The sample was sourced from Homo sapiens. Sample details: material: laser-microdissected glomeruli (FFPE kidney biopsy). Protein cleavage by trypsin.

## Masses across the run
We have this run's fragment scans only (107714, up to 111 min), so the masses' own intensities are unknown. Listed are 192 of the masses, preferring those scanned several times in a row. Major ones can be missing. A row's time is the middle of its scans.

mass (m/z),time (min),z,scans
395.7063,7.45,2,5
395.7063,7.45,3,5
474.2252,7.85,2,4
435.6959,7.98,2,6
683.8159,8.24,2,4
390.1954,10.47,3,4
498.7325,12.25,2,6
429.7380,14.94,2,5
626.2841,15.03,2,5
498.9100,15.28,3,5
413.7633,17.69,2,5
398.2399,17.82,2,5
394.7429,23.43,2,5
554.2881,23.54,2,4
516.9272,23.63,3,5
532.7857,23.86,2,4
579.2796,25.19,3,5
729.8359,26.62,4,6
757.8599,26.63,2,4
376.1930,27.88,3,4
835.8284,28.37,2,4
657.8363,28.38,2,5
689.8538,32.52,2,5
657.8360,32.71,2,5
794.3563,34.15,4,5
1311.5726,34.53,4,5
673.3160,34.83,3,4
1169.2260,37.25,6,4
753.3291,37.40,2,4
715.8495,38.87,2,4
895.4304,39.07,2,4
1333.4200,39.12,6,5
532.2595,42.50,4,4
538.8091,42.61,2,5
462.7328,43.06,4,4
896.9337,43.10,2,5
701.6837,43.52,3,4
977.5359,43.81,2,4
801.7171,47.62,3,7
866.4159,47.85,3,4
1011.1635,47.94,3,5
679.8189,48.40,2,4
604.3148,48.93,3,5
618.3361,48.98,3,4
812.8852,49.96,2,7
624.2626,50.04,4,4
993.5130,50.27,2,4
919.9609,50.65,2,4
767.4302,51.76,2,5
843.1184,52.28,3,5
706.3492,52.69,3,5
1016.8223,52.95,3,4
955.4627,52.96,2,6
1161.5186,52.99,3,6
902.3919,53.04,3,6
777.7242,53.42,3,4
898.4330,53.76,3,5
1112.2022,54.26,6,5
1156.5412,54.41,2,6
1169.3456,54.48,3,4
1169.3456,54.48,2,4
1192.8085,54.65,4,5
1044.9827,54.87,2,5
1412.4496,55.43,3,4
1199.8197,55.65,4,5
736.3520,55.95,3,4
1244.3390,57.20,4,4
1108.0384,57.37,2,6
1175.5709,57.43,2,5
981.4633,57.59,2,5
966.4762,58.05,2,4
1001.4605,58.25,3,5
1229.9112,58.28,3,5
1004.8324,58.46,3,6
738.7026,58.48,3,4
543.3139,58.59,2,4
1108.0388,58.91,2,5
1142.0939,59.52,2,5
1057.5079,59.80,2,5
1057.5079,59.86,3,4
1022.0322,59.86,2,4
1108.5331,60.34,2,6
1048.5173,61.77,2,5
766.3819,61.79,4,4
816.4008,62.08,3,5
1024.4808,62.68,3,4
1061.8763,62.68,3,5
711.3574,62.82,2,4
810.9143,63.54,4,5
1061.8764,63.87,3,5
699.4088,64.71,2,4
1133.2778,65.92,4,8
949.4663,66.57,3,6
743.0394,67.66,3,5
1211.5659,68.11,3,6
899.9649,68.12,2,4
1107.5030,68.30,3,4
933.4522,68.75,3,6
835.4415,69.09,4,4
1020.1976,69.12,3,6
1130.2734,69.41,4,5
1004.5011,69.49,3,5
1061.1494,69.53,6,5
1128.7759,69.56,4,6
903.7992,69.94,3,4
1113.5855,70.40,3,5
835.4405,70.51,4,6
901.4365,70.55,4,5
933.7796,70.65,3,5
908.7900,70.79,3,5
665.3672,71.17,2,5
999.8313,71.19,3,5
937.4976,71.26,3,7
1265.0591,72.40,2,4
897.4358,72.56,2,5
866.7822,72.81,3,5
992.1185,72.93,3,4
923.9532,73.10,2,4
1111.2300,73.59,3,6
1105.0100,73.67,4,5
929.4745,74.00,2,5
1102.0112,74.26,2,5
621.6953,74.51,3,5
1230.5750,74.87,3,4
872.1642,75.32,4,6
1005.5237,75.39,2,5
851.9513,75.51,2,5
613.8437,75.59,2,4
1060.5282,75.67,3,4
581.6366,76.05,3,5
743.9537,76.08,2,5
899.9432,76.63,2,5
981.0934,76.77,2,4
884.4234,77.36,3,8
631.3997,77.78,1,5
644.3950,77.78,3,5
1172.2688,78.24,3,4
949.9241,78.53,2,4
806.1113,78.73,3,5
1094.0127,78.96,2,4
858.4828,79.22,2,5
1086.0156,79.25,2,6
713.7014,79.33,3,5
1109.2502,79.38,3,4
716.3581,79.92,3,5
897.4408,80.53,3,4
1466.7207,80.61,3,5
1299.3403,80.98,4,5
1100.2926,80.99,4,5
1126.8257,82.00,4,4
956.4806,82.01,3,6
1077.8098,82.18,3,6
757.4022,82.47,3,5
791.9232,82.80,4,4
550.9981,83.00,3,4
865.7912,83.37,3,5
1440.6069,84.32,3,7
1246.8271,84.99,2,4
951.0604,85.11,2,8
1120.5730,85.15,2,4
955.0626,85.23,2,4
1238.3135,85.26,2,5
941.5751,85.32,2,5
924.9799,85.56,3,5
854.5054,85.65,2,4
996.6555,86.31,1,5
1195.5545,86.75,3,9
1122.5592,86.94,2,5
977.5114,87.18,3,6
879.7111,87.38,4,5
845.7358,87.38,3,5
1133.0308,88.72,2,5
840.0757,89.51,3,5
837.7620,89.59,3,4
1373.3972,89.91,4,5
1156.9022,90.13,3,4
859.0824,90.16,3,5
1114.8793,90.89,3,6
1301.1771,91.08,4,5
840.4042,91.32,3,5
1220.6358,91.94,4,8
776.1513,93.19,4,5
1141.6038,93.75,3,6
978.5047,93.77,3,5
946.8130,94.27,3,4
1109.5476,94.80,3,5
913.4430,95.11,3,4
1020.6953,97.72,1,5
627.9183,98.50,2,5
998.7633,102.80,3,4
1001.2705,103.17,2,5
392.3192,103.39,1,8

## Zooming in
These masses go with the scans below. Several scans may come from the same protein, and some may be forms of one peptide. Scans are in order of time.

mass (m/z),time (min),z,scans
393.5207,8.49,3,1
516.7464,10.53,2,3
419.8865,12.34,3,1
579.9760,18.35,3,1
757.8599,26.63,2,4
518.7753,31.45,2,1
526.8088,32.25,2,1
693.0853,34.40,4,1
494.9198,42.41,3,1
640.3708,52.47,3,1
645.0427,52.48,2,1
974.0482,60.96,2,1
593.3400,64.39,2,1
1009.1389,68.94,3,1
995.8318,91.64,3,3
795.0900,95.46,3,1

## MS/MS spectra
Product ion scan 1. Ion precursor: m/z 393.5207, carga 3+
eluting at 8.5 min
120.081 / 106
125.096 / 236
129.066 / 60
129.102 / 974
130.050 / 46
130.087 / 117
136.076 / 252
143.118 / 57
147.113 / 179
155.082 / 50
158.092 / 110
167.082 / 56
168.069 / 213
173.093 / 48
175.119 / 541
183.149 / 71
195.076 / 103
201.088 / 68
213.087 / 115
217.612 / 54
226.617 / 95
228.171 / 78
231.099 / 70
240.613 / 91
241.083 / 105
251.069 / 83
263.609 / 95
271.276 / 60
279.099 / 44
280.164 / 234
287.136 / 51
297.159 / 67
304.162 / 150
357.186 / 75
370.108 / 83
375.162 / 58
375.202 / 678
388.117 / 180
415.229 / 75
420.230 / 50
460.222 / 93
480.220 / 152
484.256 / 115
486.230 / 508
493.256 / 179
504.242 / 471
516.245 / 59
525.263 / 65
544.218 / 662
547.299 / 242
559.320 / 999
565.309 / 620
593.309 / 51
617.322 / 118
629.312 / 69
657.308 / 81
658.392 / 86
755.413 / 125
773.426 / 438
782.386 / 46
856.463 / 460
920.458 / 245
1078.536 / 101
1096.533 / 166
Best hit: EEM(ox)RLEAER
Assignment confidence: confident, 99%
Protein: Caldesmon (CALD1, Q05682)
Ion assignments: 158.09 (y1-17) | 175.12 (y1) | 231.10 (a2) | 241.08 (b2-18) | 287.14 (y2-17) | 304.16 (y2) | 357.19 (y3-18) | 375.20 (y3) | 388.12 (b3-18) | 486.23 (y4-18) | 493.26 (y8-64^2+) | 504.24 (y4) | 516.25 (y8-18^2+) | 525.26 (y8^2+) | 544.22 (b4-18) | 617.32 (y5) | 657.31 (b5-18) | 755.41 (y6-18) | 773.43 (y6) | 856.46 (y7-64) | 920.46 (y7)

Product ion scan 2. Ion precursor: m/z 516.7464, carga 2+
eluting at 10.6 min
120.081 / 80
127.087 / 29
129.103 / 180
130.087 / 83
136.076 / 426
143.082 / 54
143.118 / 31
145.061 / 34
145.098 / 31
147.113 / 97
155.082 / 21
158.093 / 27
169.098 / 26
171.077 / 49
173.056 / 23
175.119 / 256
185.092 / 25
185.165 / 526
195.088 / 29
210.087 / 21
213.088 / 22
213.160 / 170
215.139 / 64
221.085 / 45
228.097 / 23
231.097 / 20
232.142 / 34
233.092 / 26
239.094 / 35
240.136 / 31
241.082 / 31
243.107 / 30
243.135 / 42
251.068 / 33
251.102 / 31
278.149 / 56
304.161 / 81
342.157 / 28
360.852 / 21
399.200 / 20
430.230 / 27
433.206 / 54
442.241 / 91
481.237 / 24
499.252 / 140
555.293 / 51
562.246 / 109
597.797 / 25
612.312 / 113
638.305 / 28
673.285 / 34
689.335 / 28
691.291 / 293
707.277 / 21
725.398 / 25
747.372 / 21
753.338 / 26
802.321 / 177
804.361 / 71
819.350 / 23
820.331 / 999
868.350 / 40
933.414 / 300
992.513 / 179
Best hit: VLEEEEQ(deam)R
Assignment confidence: confident, 99%
Protein: Caldesmon (CALD1, Q05682)
Ion assignments: 158.09 (y1-17) | 175.12 (y1) | 185.17 (a2) | 213.16 (b2) | 215.14 (int. LE-28) | 243.14 (int. LE) | 304.16 (y2) | 433.21 (y3) | 562.25 (y4) | 673.29 (y5-18) | 691.29 (y5) | 802.32 (y6-18) | 820.33 (y6) | 933.41 (y7)

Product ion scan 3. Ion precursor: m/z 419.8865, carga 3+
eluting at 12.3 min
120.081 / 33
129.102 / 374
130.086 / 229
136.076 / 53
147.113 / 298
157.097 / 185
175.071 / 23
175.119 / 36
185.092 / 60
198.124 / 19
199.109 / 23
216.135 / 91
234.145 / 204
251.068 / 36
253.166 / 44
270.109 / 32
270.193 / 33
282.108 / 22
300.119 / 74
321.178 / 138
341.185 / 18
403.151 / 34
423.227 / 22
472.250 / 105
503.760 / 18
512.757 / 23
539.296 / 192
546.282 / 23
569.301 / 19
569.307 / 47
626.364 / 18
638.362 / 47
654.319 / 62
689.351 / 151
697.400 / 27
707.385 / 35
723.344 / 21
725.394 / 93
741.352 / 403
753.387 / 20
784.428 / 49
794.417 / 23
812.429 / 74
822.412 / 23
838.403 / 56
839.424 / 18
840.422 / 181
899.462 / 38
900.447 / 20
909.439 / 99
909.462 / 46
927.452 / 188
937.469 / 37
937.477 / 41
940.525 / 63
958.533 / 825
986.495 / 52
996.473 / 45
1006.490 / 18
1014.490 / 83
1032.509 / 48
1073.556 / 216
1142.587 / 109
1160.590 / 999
Best hit: PSDLRPGDVSSK
Assignment confidence: confident, 99%
Protein: Caldesmon (CALD1, Q05682)
Ion assignments: 129.10 (y1-18) | 130.09 (y1-17) | 147.11 (y1) | 157.10 (a2) | 175.07 (int. SS) | 185.09 (b2) | 216.14 (y2-18) | 234.15 (y2) | 270.11 (int. PGD) | 270.19 (int. LR) | 282.11 (b3-18) | 300.12 (b3) | 321.18 (y3) | 423.23 (y8^2+) | 472.25 (int. SDLR) | 512.76 (b10^2+) | 569.31 (b5) | 689.35 (y7) | 838.40 (b8) | 937.48 (b9) | 940.53 (y9-18) | 958.53 (y9) | 1006.49 (b10-18) | 1073.56 (y10) | 1142.59 (y11-18) | 1160.59 (y11)

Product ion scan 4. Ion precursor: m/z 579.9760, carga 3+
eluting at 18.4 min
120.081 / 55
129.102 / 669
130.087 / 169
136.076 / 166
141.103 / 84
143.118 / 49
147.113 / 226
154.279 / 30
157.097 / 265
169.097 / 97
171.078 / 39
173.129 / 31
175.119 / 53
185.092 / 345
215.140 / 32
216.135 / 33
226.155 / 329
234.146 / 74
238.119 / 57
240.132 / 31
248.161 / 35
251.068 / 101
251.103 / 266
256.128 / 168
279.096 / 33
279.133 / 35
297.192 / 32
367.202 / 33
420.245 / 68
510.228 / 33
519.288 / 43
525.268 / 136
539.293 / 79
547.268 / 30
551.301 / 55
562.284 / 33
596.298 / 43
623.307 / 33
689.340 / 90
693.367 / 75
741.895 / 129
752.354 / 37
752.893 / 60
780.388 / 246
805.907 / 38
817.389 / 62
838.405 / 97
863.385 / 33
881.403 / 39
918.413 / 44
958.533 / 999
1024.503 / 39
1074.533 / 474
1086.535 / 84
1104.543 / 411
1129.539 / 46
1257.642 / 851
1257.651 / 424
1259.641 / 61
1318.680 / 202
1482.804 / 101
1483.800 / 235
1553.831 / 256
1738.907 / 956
Compared with scan 3, this peptide measures about 480.27 Da heavier. The peaks in common include scan 3's y1, y2, y7 and y9. Moved by the same mass, divided by the ion's charge: scan 3's b3 to 780.39 (b8 here), b8 to 1318.68 (b13 here), b10^2+ to 752.89 (b15^2+ here), y10 to 1553.83 (y15 here).
Best hit: SPAPKPSDLRPGDVSSK
Assignment confidence: confident, 99%
Protein: Caldesmon (CALD1, Q05682)
Ion assignments: 129.10 (y1-18) | 130.09 (y1-17) | 141.10 (int. PA-28) | 147.11 (y1) | 157.10 (a2) | 169.10 (int. PA) | 185.09 (b2) | 216.14 (y2-18) | 226.16 (int. PK) | 234.15 (y2) | 238.12 (b3-18) | 256.13 (b3) | 297.19 (int. APK) | 420.25 (y4) | 525.27 (int. PKPSD) | 689.34 (y7) | 693.37 (y13^2+) | 741.90 (y14^2+) | 752.89 (b15^2+) | 780.39 (b8) | 958.53 (y9) | 1257.64 (y12) | 1318.68 (b13) | 1482.80 (y14) | 1553.83 (y15)

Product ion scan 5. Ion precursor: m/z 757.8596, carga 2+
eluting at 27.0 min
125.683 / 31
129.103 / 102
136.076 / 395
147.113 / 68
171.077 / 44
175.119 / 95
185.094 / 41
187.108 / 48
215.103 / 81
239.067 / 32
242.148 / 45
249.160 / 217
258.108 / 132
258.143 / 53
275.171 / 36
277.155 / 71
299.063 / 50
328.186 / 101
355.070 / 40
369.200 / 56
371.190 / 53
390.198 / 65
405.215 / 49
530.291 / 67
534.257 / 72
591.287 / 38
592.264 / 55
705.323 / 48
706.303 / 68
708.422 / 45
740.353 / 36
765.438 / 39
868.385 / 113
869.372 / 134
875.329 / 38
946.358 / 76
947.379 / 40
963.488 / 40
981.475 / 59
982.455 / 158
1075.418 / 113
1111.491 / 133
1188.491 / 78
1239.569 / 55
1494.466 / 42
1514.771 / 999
Best hit: YLQEIYNSNN(deam)QK
Assignment confidence: leaning, 80%
Alternatives: YLQEIYNSNNQ(deam)K (doubtful, 10%); YLQEIYN(deam)SNNQK (doubtful, 5%)
Same sequence; the site is what is uncertain.
Protein: Fibrinogen gamma chain (FGG, P02679)
Ion assignments, assuming the first: 129.10 (y1-18) | 136.08 (Imm-Y) | 147.11 (y1) | 249.16 (a2) | 258.14 (y2-17) | 275.17 (y2) | 277.16 (b2) | 371.19 (int. LQE) | 390.20 (y3) | 405.22 (b3) | 534.26 (b4) | 705.32 (y6) | 868.39 (y7) | 981.48 (y8)

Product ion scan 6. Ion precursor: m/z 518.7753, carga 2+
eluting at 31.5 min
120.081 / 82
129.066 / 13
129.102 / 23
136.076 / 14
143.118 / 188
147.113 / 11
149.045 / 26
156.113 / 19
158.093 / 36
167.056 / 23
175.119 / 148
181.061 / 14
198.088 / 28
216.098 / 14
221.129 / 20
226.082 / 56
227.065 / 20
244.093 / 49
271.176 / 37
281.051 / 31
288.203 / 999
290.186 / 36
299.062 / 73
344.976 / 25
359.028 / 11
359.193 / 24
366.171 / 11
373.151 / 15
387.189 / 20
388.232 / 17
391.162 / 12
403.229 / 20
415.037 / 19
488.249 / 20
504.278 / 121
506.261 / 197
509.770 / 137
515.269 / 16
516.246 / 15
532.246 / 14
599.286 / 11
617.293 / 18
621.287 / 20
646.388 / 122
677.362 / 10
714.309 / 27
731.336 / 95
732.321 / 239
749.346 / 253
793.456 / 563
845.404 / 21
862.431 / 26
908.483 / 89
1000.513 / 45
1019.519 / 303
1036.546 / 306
Best hit: QEFKTDLR
Assignment confidence: confident, 99%
Protein: Histone H3-7 (H3-7, Q5TEC6)
Ion assignments: 120.08 (Imm-F) | 158.09 (y1-17) | 175.12 (y1) | 271.18 (y2-17) | 288.20 (y2) | 366.17 (b6-18^2+) | 403.23 (y3) | 504.28 (y4) | 506.26 (int. EFKT) | 509.77 (precursor-18^2+) | 516.25 (b4-17) | 617.29 (b5-17) | 731.34 (b6-18) | 732.32 (b6-17) | 749.35 (b6) | 845.40 (b7-17) | 862.43 (b7) | 908.48 (y7) | 1036.55 (precursor)

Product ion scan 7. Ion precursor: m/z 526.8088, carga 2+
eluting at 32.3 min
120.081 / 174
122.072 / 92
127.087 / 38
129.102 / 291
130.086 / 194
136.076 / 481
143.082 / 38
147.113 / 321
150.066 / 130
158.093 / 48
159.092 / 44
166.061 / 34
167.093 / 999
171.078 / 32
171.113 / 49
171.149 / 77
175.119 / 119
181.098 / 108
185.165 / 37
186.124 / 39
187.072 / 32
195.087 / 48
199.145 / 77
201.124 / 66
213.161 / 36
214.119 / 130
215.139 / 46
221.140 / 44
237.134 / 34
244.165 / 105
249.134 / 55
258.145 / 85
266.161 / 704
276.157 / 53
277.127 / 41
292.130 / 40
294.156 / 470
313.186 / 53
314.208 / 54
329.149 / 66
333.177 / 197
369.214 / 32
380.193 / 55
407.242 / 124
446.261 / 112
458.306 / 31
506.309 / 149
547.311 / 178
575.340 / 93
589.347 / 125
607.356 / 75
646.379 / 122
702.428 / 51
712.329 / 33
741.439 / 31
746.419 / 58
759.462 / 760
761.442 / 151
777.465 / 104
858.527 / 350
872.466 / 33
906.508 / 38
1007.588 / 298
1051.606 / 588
Best hit: AAAHLTVIEK
Assignment confidence: leaning, 75%
Protein: Titin (TTN, Q8WZ42), if the peptide is right
Ion assignments: 129.10 (y1-18) | 130.09 (y1-17) | 143.08 (b2) | 147.11 (y1) | 186.12 (a3) | 214.12 (b3) | 258.15 (y2-18) | 276.16 (y2) | 314.21 (int. LTV) | 589.35 (y5) | 759.46 (b8-18) | 777.47 (b8) | 906.51 (b9)

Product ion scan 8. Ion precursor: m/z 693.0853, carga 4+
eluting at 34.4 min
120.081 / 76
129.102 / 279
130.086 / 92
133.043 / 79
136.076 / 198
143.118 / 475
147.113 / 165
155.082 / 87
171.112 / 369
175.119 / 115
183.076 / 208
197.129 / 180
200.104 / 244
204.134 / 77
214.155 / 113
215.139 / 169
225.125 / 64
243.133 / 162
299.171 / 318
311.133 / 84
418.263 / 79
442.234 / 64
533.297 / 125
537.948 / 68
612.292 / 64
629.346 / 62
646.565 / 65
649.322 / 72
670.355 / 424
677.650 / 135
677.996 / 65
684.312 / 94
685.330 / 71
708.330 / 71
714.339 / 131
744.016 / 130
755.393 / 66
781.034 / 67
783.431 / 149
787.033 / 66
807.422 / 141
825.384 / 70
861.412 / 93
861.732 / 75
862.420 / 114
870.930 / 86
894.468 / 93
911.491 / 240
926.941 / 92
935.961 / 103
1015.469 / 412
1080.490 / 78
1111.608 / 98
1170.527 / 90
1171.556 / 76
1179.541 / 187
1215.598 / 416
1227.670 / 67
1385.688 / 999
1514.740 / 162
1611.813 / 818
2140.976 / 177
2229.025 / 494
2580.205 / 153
Best hit: VAQLEAQC(cam)Q(deam)EPC(cam)KDTVQIHDITGK
Assignment confidence: fairly confident, 95%
Protein: Fibrinogen gamma chain (FGG, P02679)
Ion assignments: 129.10 (y1-18) | 130.09 (y1-17) | 133.04 (Imm-C(cam)) | 143.12 (a2) | 147.11 (y1) | 171.11 (b2) | 197.13 (int. IT-18) | 200.10 (int. AQ) | 204.13 (y2) | 215.14 (int. IT) | 225.13 (int. LE-18) | 243.13 (int. LE) | 299.17 (b3) | 418.26 (y4) | 533.30 (y5) | 537.95 (y14^3+) | 670.36 (y6) | 783.43 (y7) | 862.42 (y15-17^2+) | 870.93 (y15^2+) | 894.47 (y8-17) | 911.49 (y8) | 926.94 (y16-17^2+) | 1015.47 (y17^2+) | 1111.61 (y10) | 1170.53 (y20-18^2+) | 1179.54 (y20^2+) | 1514.74 (y13) | 1611.81 (y14) | 2140.98 (y18-17) | 2229.03 (y19)

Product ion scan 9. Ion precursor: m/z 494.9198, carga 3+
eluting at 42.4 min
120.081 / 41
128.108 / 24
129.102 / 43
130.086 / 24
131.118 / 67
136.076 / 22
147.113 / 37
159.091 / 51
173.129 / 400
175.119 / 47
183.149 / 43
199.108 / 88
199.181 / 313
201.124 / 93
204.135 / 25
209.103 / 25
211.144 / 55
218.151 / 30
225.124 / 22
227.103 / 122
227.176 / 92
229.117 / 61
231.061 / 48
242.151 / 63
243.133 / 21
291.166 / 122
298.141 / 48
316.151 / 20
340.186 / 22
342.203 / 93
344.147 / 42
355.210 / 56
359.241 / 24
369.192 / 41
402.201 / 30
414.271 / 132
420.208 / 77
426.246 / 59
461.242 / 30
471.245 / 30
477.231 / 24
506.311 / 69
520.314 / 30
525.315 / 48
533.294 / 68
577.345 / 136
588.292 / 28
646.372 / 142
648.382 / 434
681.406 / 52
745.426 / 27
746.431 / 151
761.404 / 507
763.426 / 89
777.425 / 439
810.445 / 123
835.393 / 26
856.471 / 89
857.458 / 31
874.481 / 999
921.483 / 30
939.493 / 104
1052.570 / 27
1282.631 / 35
Best hit: SIDDLEEK(fo)VAHAK
Assignment confidence: fairly confident, 90%
Protein: Isoform 3 of Tropomyosin alpha-1 chain (TPM1, P09493-3) (or a close relative)
Ion assignments: 129.10 (y1-18) | 130.09 (y1-17) | 147.11 (y1) | 173.13 (a2) | 201.12 (b2) | 218.15 (y2) | 298.14 (b3-18) | 316.15 (b3) | 355.21 (y3) | 426.25 (y4) | 461.24 (y8-18^2+) | 525.32 (y5) | 681.41 (y6) | 810.45 (y7) | 921.48 (y8-18) | 939.49 (y8) | 1052.57 (y9) | 1282.63 (y11)

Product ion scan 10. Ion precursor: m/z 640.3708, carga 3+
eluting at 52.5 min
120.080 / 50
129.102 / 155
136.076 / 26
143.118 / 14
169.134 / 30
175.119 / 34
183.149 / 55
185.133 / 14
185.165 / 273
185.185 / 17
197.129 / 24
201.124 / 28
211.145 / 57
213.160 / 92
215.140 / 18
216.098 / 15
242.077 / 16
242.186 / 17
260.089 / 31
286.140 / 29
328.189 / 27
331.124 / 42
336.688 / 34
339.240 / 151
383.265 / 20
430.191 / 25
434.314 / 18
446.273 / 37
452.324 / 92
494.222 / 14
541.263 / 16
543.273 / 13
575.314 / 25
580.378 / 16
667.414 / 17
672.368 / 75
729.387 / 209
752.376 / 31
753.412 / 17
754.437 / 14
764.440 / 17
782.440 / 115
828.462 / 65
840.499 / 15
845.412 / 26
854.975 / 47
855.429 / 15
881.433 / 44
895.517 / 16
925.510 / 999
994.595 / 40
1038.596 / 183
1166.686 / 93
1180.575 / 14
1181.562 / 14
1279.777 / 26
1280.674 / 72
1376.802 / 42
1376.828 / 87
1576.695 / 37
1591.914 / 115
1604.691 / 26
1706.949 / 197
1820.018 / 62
Best hit: VLDSGAPIKIPVGPETLGR
Assignment confidence: confident, 99%
Protein: ATP synthase F(1) complex subunit beta, mitochondrial (ATP5F1B, P06576)
Ion assignments: 169.13 (int. PV-28) | 175.12 (y1) | 183.15 (int. PI-28) | 185.17 (a2) | 197.13 (int. PV) | 211.15 (int. PI) | 213.16 (b2) | 215.14 (int. TL) | 216.10 (int. SGA) | 242.08 (int. DSG-18) | 242.19 (int. IK) | 260.09 (int. DSG) | 328.19 (b3) | 331.12 (int. DSGA) | 336.69 (y6^2+) | 339.24 (int. PIK) | 446.27 (y4) | 452.32 (int. PIKI) | 543.27 (b6) | 575.31 (y5) | 672.37 (y6) | 729.39 (y7) | 753.41 (b8) | 828.46 (y8) | 925.51 (y9) | 994.60 (b10) | 1038.60 (y10) | 1166.69 (y11) | 1279.78 (y12) | 1376.83 (y13) | 1591.91 (y16) | 1706.95 (y17) | 1820.02 (y18)

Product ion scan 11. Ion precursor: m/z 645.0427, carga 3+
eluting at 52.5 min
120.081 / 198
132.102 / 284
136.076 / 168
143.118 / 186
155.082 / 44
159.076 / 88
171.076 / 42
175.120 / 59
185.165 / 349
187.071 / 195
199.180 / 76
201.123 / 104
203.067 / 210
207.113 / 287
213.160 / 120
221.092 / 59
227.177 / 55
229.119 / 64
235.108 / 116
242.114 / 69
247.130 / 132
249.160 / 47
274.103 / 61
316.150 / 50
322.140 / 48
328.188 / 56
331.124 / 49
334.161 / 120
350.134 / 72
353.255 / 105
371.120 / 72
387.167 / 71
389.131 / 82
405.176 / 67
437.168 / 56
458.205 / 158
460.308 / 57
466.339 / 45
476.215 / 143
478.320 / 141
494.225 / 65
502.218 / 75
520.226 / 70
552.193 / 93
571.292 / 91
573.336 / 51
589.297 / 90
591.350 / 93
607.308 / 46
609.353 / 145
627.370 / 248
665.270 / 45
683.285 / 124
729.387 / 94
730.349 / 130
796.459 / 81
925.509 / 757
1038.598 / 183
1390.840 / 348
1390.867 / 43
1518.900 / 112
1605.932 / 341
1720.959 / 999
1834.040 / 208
Relative to scan 10, the neutral mass is about 14.02 Da heavier. The peaks in common include that scan's b2, b3, y1, y7, y9 and y10. Shifted by that mass: that scan's y13 to 1390.84, y16 to 1605.93, y17 to 1720.96, y18 to 1834.04.
Best hit: VLDSGAPIK(me)IPVGPETLGR
Assignment confidence: fairly confident, 85%
Protein: ATP synthase F(1) complex subunit beta, mitochondrial (ATP5F1B, P06576)
Ion assignments: 155.08 (int. GP) | 175.12 (y1) | 185.17 (a2) | 201.12 (int. LD-28) | 203.07 (int. DS) | 213.16 (b2) | 229.12 (int. LD) | 316.15 (int. LDS) | 328.19 (b3) | 331.12 (int. DSGA) | 353.26 (int. PIK(me)) | 466.34 (int. PIK(me)I) | 729.39 (y7) | 925.51 (y9) | 1038.60 (y10) | 1390.84 (y13) | 1518.90 (y15) | 1605.93 (y16) | 1720.96 (y17) | 1834.04 (y18)

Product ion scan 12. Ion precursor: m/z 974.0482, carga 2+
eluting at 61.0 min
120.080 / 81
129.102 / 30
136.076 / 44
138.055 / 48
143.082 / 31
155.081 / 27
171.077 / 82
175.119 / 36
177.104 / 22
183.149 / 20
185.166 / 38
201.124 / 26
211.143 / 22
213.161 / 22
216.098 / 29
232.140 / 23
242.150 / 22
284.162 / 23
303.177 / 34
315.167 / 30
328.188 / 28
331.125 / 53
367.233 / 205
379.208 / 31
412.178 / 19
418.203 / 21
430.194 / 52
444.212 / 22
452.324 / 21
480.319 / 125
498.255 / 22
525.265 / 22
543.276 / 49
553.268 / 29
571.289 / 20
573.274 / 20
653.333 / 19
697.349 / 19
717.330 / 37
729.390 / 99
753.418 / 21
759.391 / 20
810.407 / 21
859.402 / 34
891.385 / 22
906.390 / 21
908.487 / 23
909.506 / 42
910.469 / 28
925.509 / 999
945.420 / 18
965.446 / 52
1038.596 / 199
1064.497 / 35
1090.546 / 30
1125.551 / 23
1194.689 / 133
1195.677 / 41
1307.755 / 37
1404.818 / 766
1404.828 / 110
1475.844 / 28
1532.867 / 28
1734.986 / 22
Compared with scan 10, the neutral mass is about 27.99 Da heavier. Shared peaks include scan 10's b2, b3, b6, b8, y1, y7, y9 and y10. Shifted by that mass: that scan's y11 to 1194.69, y12 to 1307.76, y13 to 1404.82.
Best hit: VLDSGAPIK(fo)IPVGPETLGR
Assignment confidence: fairly confident, 90%
Protein: ATP synthase F(1) complex subunit beta, mitochondrial (ATP5F1B, P06576)
Ion assignments: 155.08 (int. GP) | 175.12 (y1) | 183.15 (int. PI-28) | 185.17 (a2) | 211.14 (int. PI) | 213.16 (b2) | 216.10 (int. SGA) | 232.14 (y2) | 328.19 (b3) | 331.13 (int. DSGA) | 367.23 (int. PIK(fo)) | 480.32 (int. PIK(fo)I) | 498.26 (int. PETLG) | 525.27 (b6-18) | 543.28 (b6) | 729.39 (y7) | 753.42 (b8) | 908.49 (y9-17) | 909.51 (b9) | 925.51 (y9) | 1038.60 (y10) | 1194.69 (y11) | 1307.76 (y12) | 1404.82 (y13) | 1475.84 (y14) | 1532.87 (y15)

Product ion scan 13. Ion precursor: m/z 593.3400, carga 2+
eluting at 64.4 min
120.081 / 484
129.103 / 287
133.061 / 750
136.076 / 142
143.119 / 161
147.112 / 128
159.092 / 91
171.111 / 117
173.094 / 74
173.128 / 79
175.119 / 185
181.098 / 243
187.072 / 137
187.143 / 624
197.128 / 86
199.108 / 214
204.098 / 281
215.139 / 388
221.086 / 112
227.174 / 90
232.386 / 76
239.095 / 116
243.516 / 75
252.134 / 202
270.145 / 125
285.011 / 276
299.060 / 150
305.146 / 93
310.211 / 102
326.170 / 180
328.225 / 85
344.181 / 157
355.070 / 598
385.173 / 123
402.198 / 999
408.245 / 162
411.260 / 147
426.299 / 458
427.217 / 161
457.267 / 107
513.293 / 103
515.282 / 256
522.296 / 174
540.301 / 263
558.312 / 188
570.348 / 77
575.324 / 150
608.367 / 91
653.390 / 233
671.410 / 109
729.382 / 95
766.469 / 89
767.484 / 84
Best hit: TLETLLLPTAN
Assignment confidence: confident, 99%
Protein: Ras GTPase-activating-like protein IQGAP2 (IQGAP2, Q13576)
Ion assignments: 133.06 (y1) | 171.11 (int. PT-28) | 173.09 (int. TA) | 181.10 (int. PT-18) | 187.07 (y2-17) | 187.14 (a2) | 197.13 (b2-18) | 199.11 (int. PT) | 204.10 (y2) | 215.14 (b2) | 227.17 (int. LL) | 252.13 (int. PTA-18) | 270.15 (int. PTA) | 305.15 (y3) | 310.21 (int. TLL-18) | 326.17 (b3-18) | 328.23 (int. TLL) | 344.18 (b3) | 385.17 (y4-17) | 402.20 (y4) | 427.22 (b4-18) | 457.27 (int. LETL) | 515.28 (y5) | 540.30 (b5-18) | 558.31 (b5) | 653.39 (b6-18) | 766.47 (b7-18)

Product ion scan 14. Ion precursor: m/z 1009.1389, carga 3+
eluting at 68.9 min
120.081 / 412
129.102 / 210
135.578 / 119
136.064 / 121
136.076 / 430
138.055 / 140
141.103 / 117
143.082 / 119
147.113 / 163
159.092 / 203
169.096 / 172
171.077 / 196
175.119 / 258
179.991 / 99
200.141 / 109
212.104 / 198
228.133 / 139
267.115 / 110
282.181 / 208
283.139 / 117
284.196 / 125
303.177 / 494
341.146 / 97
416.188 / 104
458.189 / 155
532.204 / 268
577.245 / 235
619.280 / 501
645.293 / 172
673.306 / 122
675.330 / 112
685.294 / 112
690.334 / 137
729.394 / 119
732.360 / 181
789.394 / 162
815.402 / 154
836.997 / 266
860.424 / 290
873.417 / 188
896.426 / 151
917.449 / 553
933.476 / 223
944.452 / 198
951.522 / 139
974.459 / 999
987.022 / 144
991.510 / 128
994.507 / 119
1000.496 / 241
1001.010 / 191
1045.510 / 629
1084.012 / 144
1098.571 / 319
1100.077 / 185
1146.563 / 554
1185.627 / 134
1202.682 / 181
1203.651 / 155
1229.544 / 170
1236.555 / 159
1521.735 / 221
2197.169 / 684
Best hit: YMNPAIVAPDGFDIIDM(ox)TAGGQINSDQR
Assignment confidence: fairly confident, 90%
Protein: Ras GTPase-activating-like protein IQGAP2 (IQGAP2, Q13576)
Ion assignments: 120.08 (Imm-F) | 136.08 (Imm-Y) | 141.10 (int. PA-28) | 169.10 (int. PA) | 175.12 (y1) | 200.14 (int. IN-28) | 212.10 (int. NP) | 228.13 (int. IN) | 267.12 (a2) | 282.18 (int. PAI) | 283.14 (int. NPA) | 284.20 (int. AIV) | 303.18 (y2) | 341.15 (int. APDG) | 532.20 (int. PDGFD) | 577.25 (b5) | 619.28 (y5) | 673.31 (b6-17) | 690.33 (b6) | 732.36 (y6) | 789.39 (b7) | 860.42 (b8) | 917.45 (y8) | 974.46 (y9) | 1045.51 (y10) | 1146.56 (y11)

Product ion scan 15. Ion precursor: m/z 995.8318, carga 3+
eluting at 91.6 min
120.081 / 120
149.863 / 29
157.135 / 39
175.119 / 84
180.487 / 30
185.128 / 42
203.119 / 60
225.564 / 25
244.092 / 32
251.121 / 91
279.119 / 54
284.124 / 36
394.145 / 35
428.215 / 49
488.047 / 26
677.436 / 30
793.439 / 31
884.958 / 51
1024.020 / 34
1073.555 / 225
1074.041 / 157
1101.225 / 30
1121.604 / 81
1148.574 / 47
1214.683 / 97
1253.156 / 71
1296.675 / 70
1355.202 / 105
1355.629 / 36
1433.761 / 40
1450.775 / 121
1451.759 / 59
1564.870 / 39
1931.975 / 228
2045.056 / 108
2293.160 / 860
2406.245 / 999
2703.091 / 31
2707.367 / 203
Best hit: FMDSVIFTLYNYASNQREEYLLLR
Assignment confidence: fairly confident, 90%
Protein: Ras GTPase-activating-like protein IQGAP1 (IQGAP1, P46940)
Ion assignments: 120.08 (Imm-F) | 175.12 (y1) | 251.12 (a2) | 279.12 (b2) | 394.15 (b3) | 677.44 (y5) | 884.96 (y14^2+) | 1073.56 (y17^2+) | 1253.16 (y20^2+) | 1296.68 (y21^2+) | 1931.98 (y15) | 2045.06 (y16) | 2293.16 (y18) | 2406.25 (y19) | 2707.37 (y22)

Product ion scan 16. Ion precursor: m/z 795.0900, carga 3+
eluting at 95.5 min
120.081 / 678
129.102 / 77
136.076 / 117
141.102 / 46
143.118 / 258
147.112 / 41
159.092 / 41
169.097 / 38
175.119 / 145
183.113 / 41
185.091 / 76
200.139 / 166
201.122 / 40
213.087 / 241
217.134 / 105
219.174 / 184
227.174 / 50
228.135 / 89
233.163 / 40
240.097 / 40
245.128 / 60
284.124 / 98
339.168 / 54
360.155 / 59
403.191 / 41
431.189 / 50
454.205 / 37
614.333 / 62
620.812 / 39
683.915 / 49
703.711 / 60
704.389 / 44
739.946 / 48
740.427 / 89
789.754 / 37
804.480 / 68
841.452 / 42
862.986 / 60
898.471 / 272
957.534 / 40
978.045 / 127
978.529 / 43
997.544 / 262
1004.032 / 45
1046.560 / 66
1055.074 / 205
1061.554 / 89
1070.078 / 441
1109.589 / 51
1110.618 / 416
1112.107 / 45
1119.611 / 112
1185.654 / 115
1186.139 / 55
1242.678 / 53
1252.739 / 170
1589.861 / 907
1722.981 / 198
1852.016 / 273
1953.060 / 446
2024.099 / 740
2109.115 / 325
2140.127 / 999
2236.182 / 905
Best hit: FPDATEDELLK(me)IVGNLLYYR
Assignment confidence: fairly confident, 90%
Protein: Ras GTPase-activating-like protein IQGAP2 (IQGAP2, Q13576)
Ion assignments: 120.08 (Imm-F) | 136.08 (Imm-Y) | 175.12 (y1) | 185.09 (int. PD-28) | 200.14 (int. NL-28) | 213.09 (int. PD) | 217.13 (a2) | 227.17 (int. LL) | 228.14 (int. NL) | 245.13 (b2) | 284.12 (int. PDA) | 360.16 (b3) | 431.19 (b4) | 614.33 (y4) | 739.95 (y12^2+) | 804.48 (y13^2+) | 841.45 (y6) | 898.47 (y7) | 997.54 (y8) | 1004.03 (y17-17^2+) | 1061.55 (y18-17^2+) | 1070.08 (y18^2+) | 1109.59 (y19-18^2+) | 1110.62 (y9) | 1252.74 (y10) | 1722.98 (y14) | 1852.02 (y15) | 1953.06 (y16) | 2024.10 (y17) | 2236.18 (y19)

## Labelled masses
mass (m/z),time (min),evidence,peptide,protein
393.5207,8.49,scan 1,EEM(ox)RLEAER,CALD1
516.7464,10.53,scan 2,VLEEEEQ(deam)R,CALD1
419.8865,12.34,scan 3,PSDLRPGDVSSK,CALD1
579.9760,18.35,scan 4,SPAPKPSDLRPGDVSSK,CALD1
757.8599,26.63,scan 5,YLQEIYNSNN(deam)QK (site uncertain),FGG
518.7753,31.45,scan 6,QEFKTDLR,H3-7
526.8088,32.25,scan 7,AAAHLTVIEK (uncertain),"TTN, if the peptide is right"
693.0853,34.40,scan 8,VAQLEAQC(cam)Q(deam)EPC(cam)KDTVQIHDITGK,FGG
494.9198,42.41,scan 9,SIDDLEEK(fo)VAHAK,TPM1 (or a close relative)
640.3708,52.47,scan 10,VLDSGAPIKIPVGPETLGR,ATP5F1B
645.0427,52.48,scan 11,VLDSGAPIK(me)IPVGPETLGR,ATP5F1B
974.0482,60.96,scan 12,VLDSGAPIK(fo)IPVGPETLGR,ATP5F1B
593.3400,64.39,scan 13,TLETLLLPTAN,IQGAP2
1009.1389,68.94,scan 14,YMNPAIVAPDGFDIIDM(ox)TAGGQINSDQR,IQGAP2
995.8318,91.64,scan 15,FMDSVIFTLYNYASNQREEYLLLR,IQGAP1
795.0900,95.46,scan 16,FPDATEDELLK(me)IVGNLLYYR,IQGAP2

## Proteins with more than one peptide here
- Scans 1, 2, 3 and 4: 4 peptides of Caldesmon (CALD1, Q05682). These scans cover residues 16-24, 578-585 and 759-775 of its 793 residues.
- Scans 5 and 8: 2 peptides of Fibrinogen gamma chain (FGG, P02679). These scans cover residues 135-146 and 154-177 of its 453 residues.
- Scans 13, 14 and 16: 3 peptides of Ras GTPase-activating-like protein IQGAP2 (IQGAP2, Q13576). These scans cover residues 472-482 and 1088-1135 of its 1575 residues.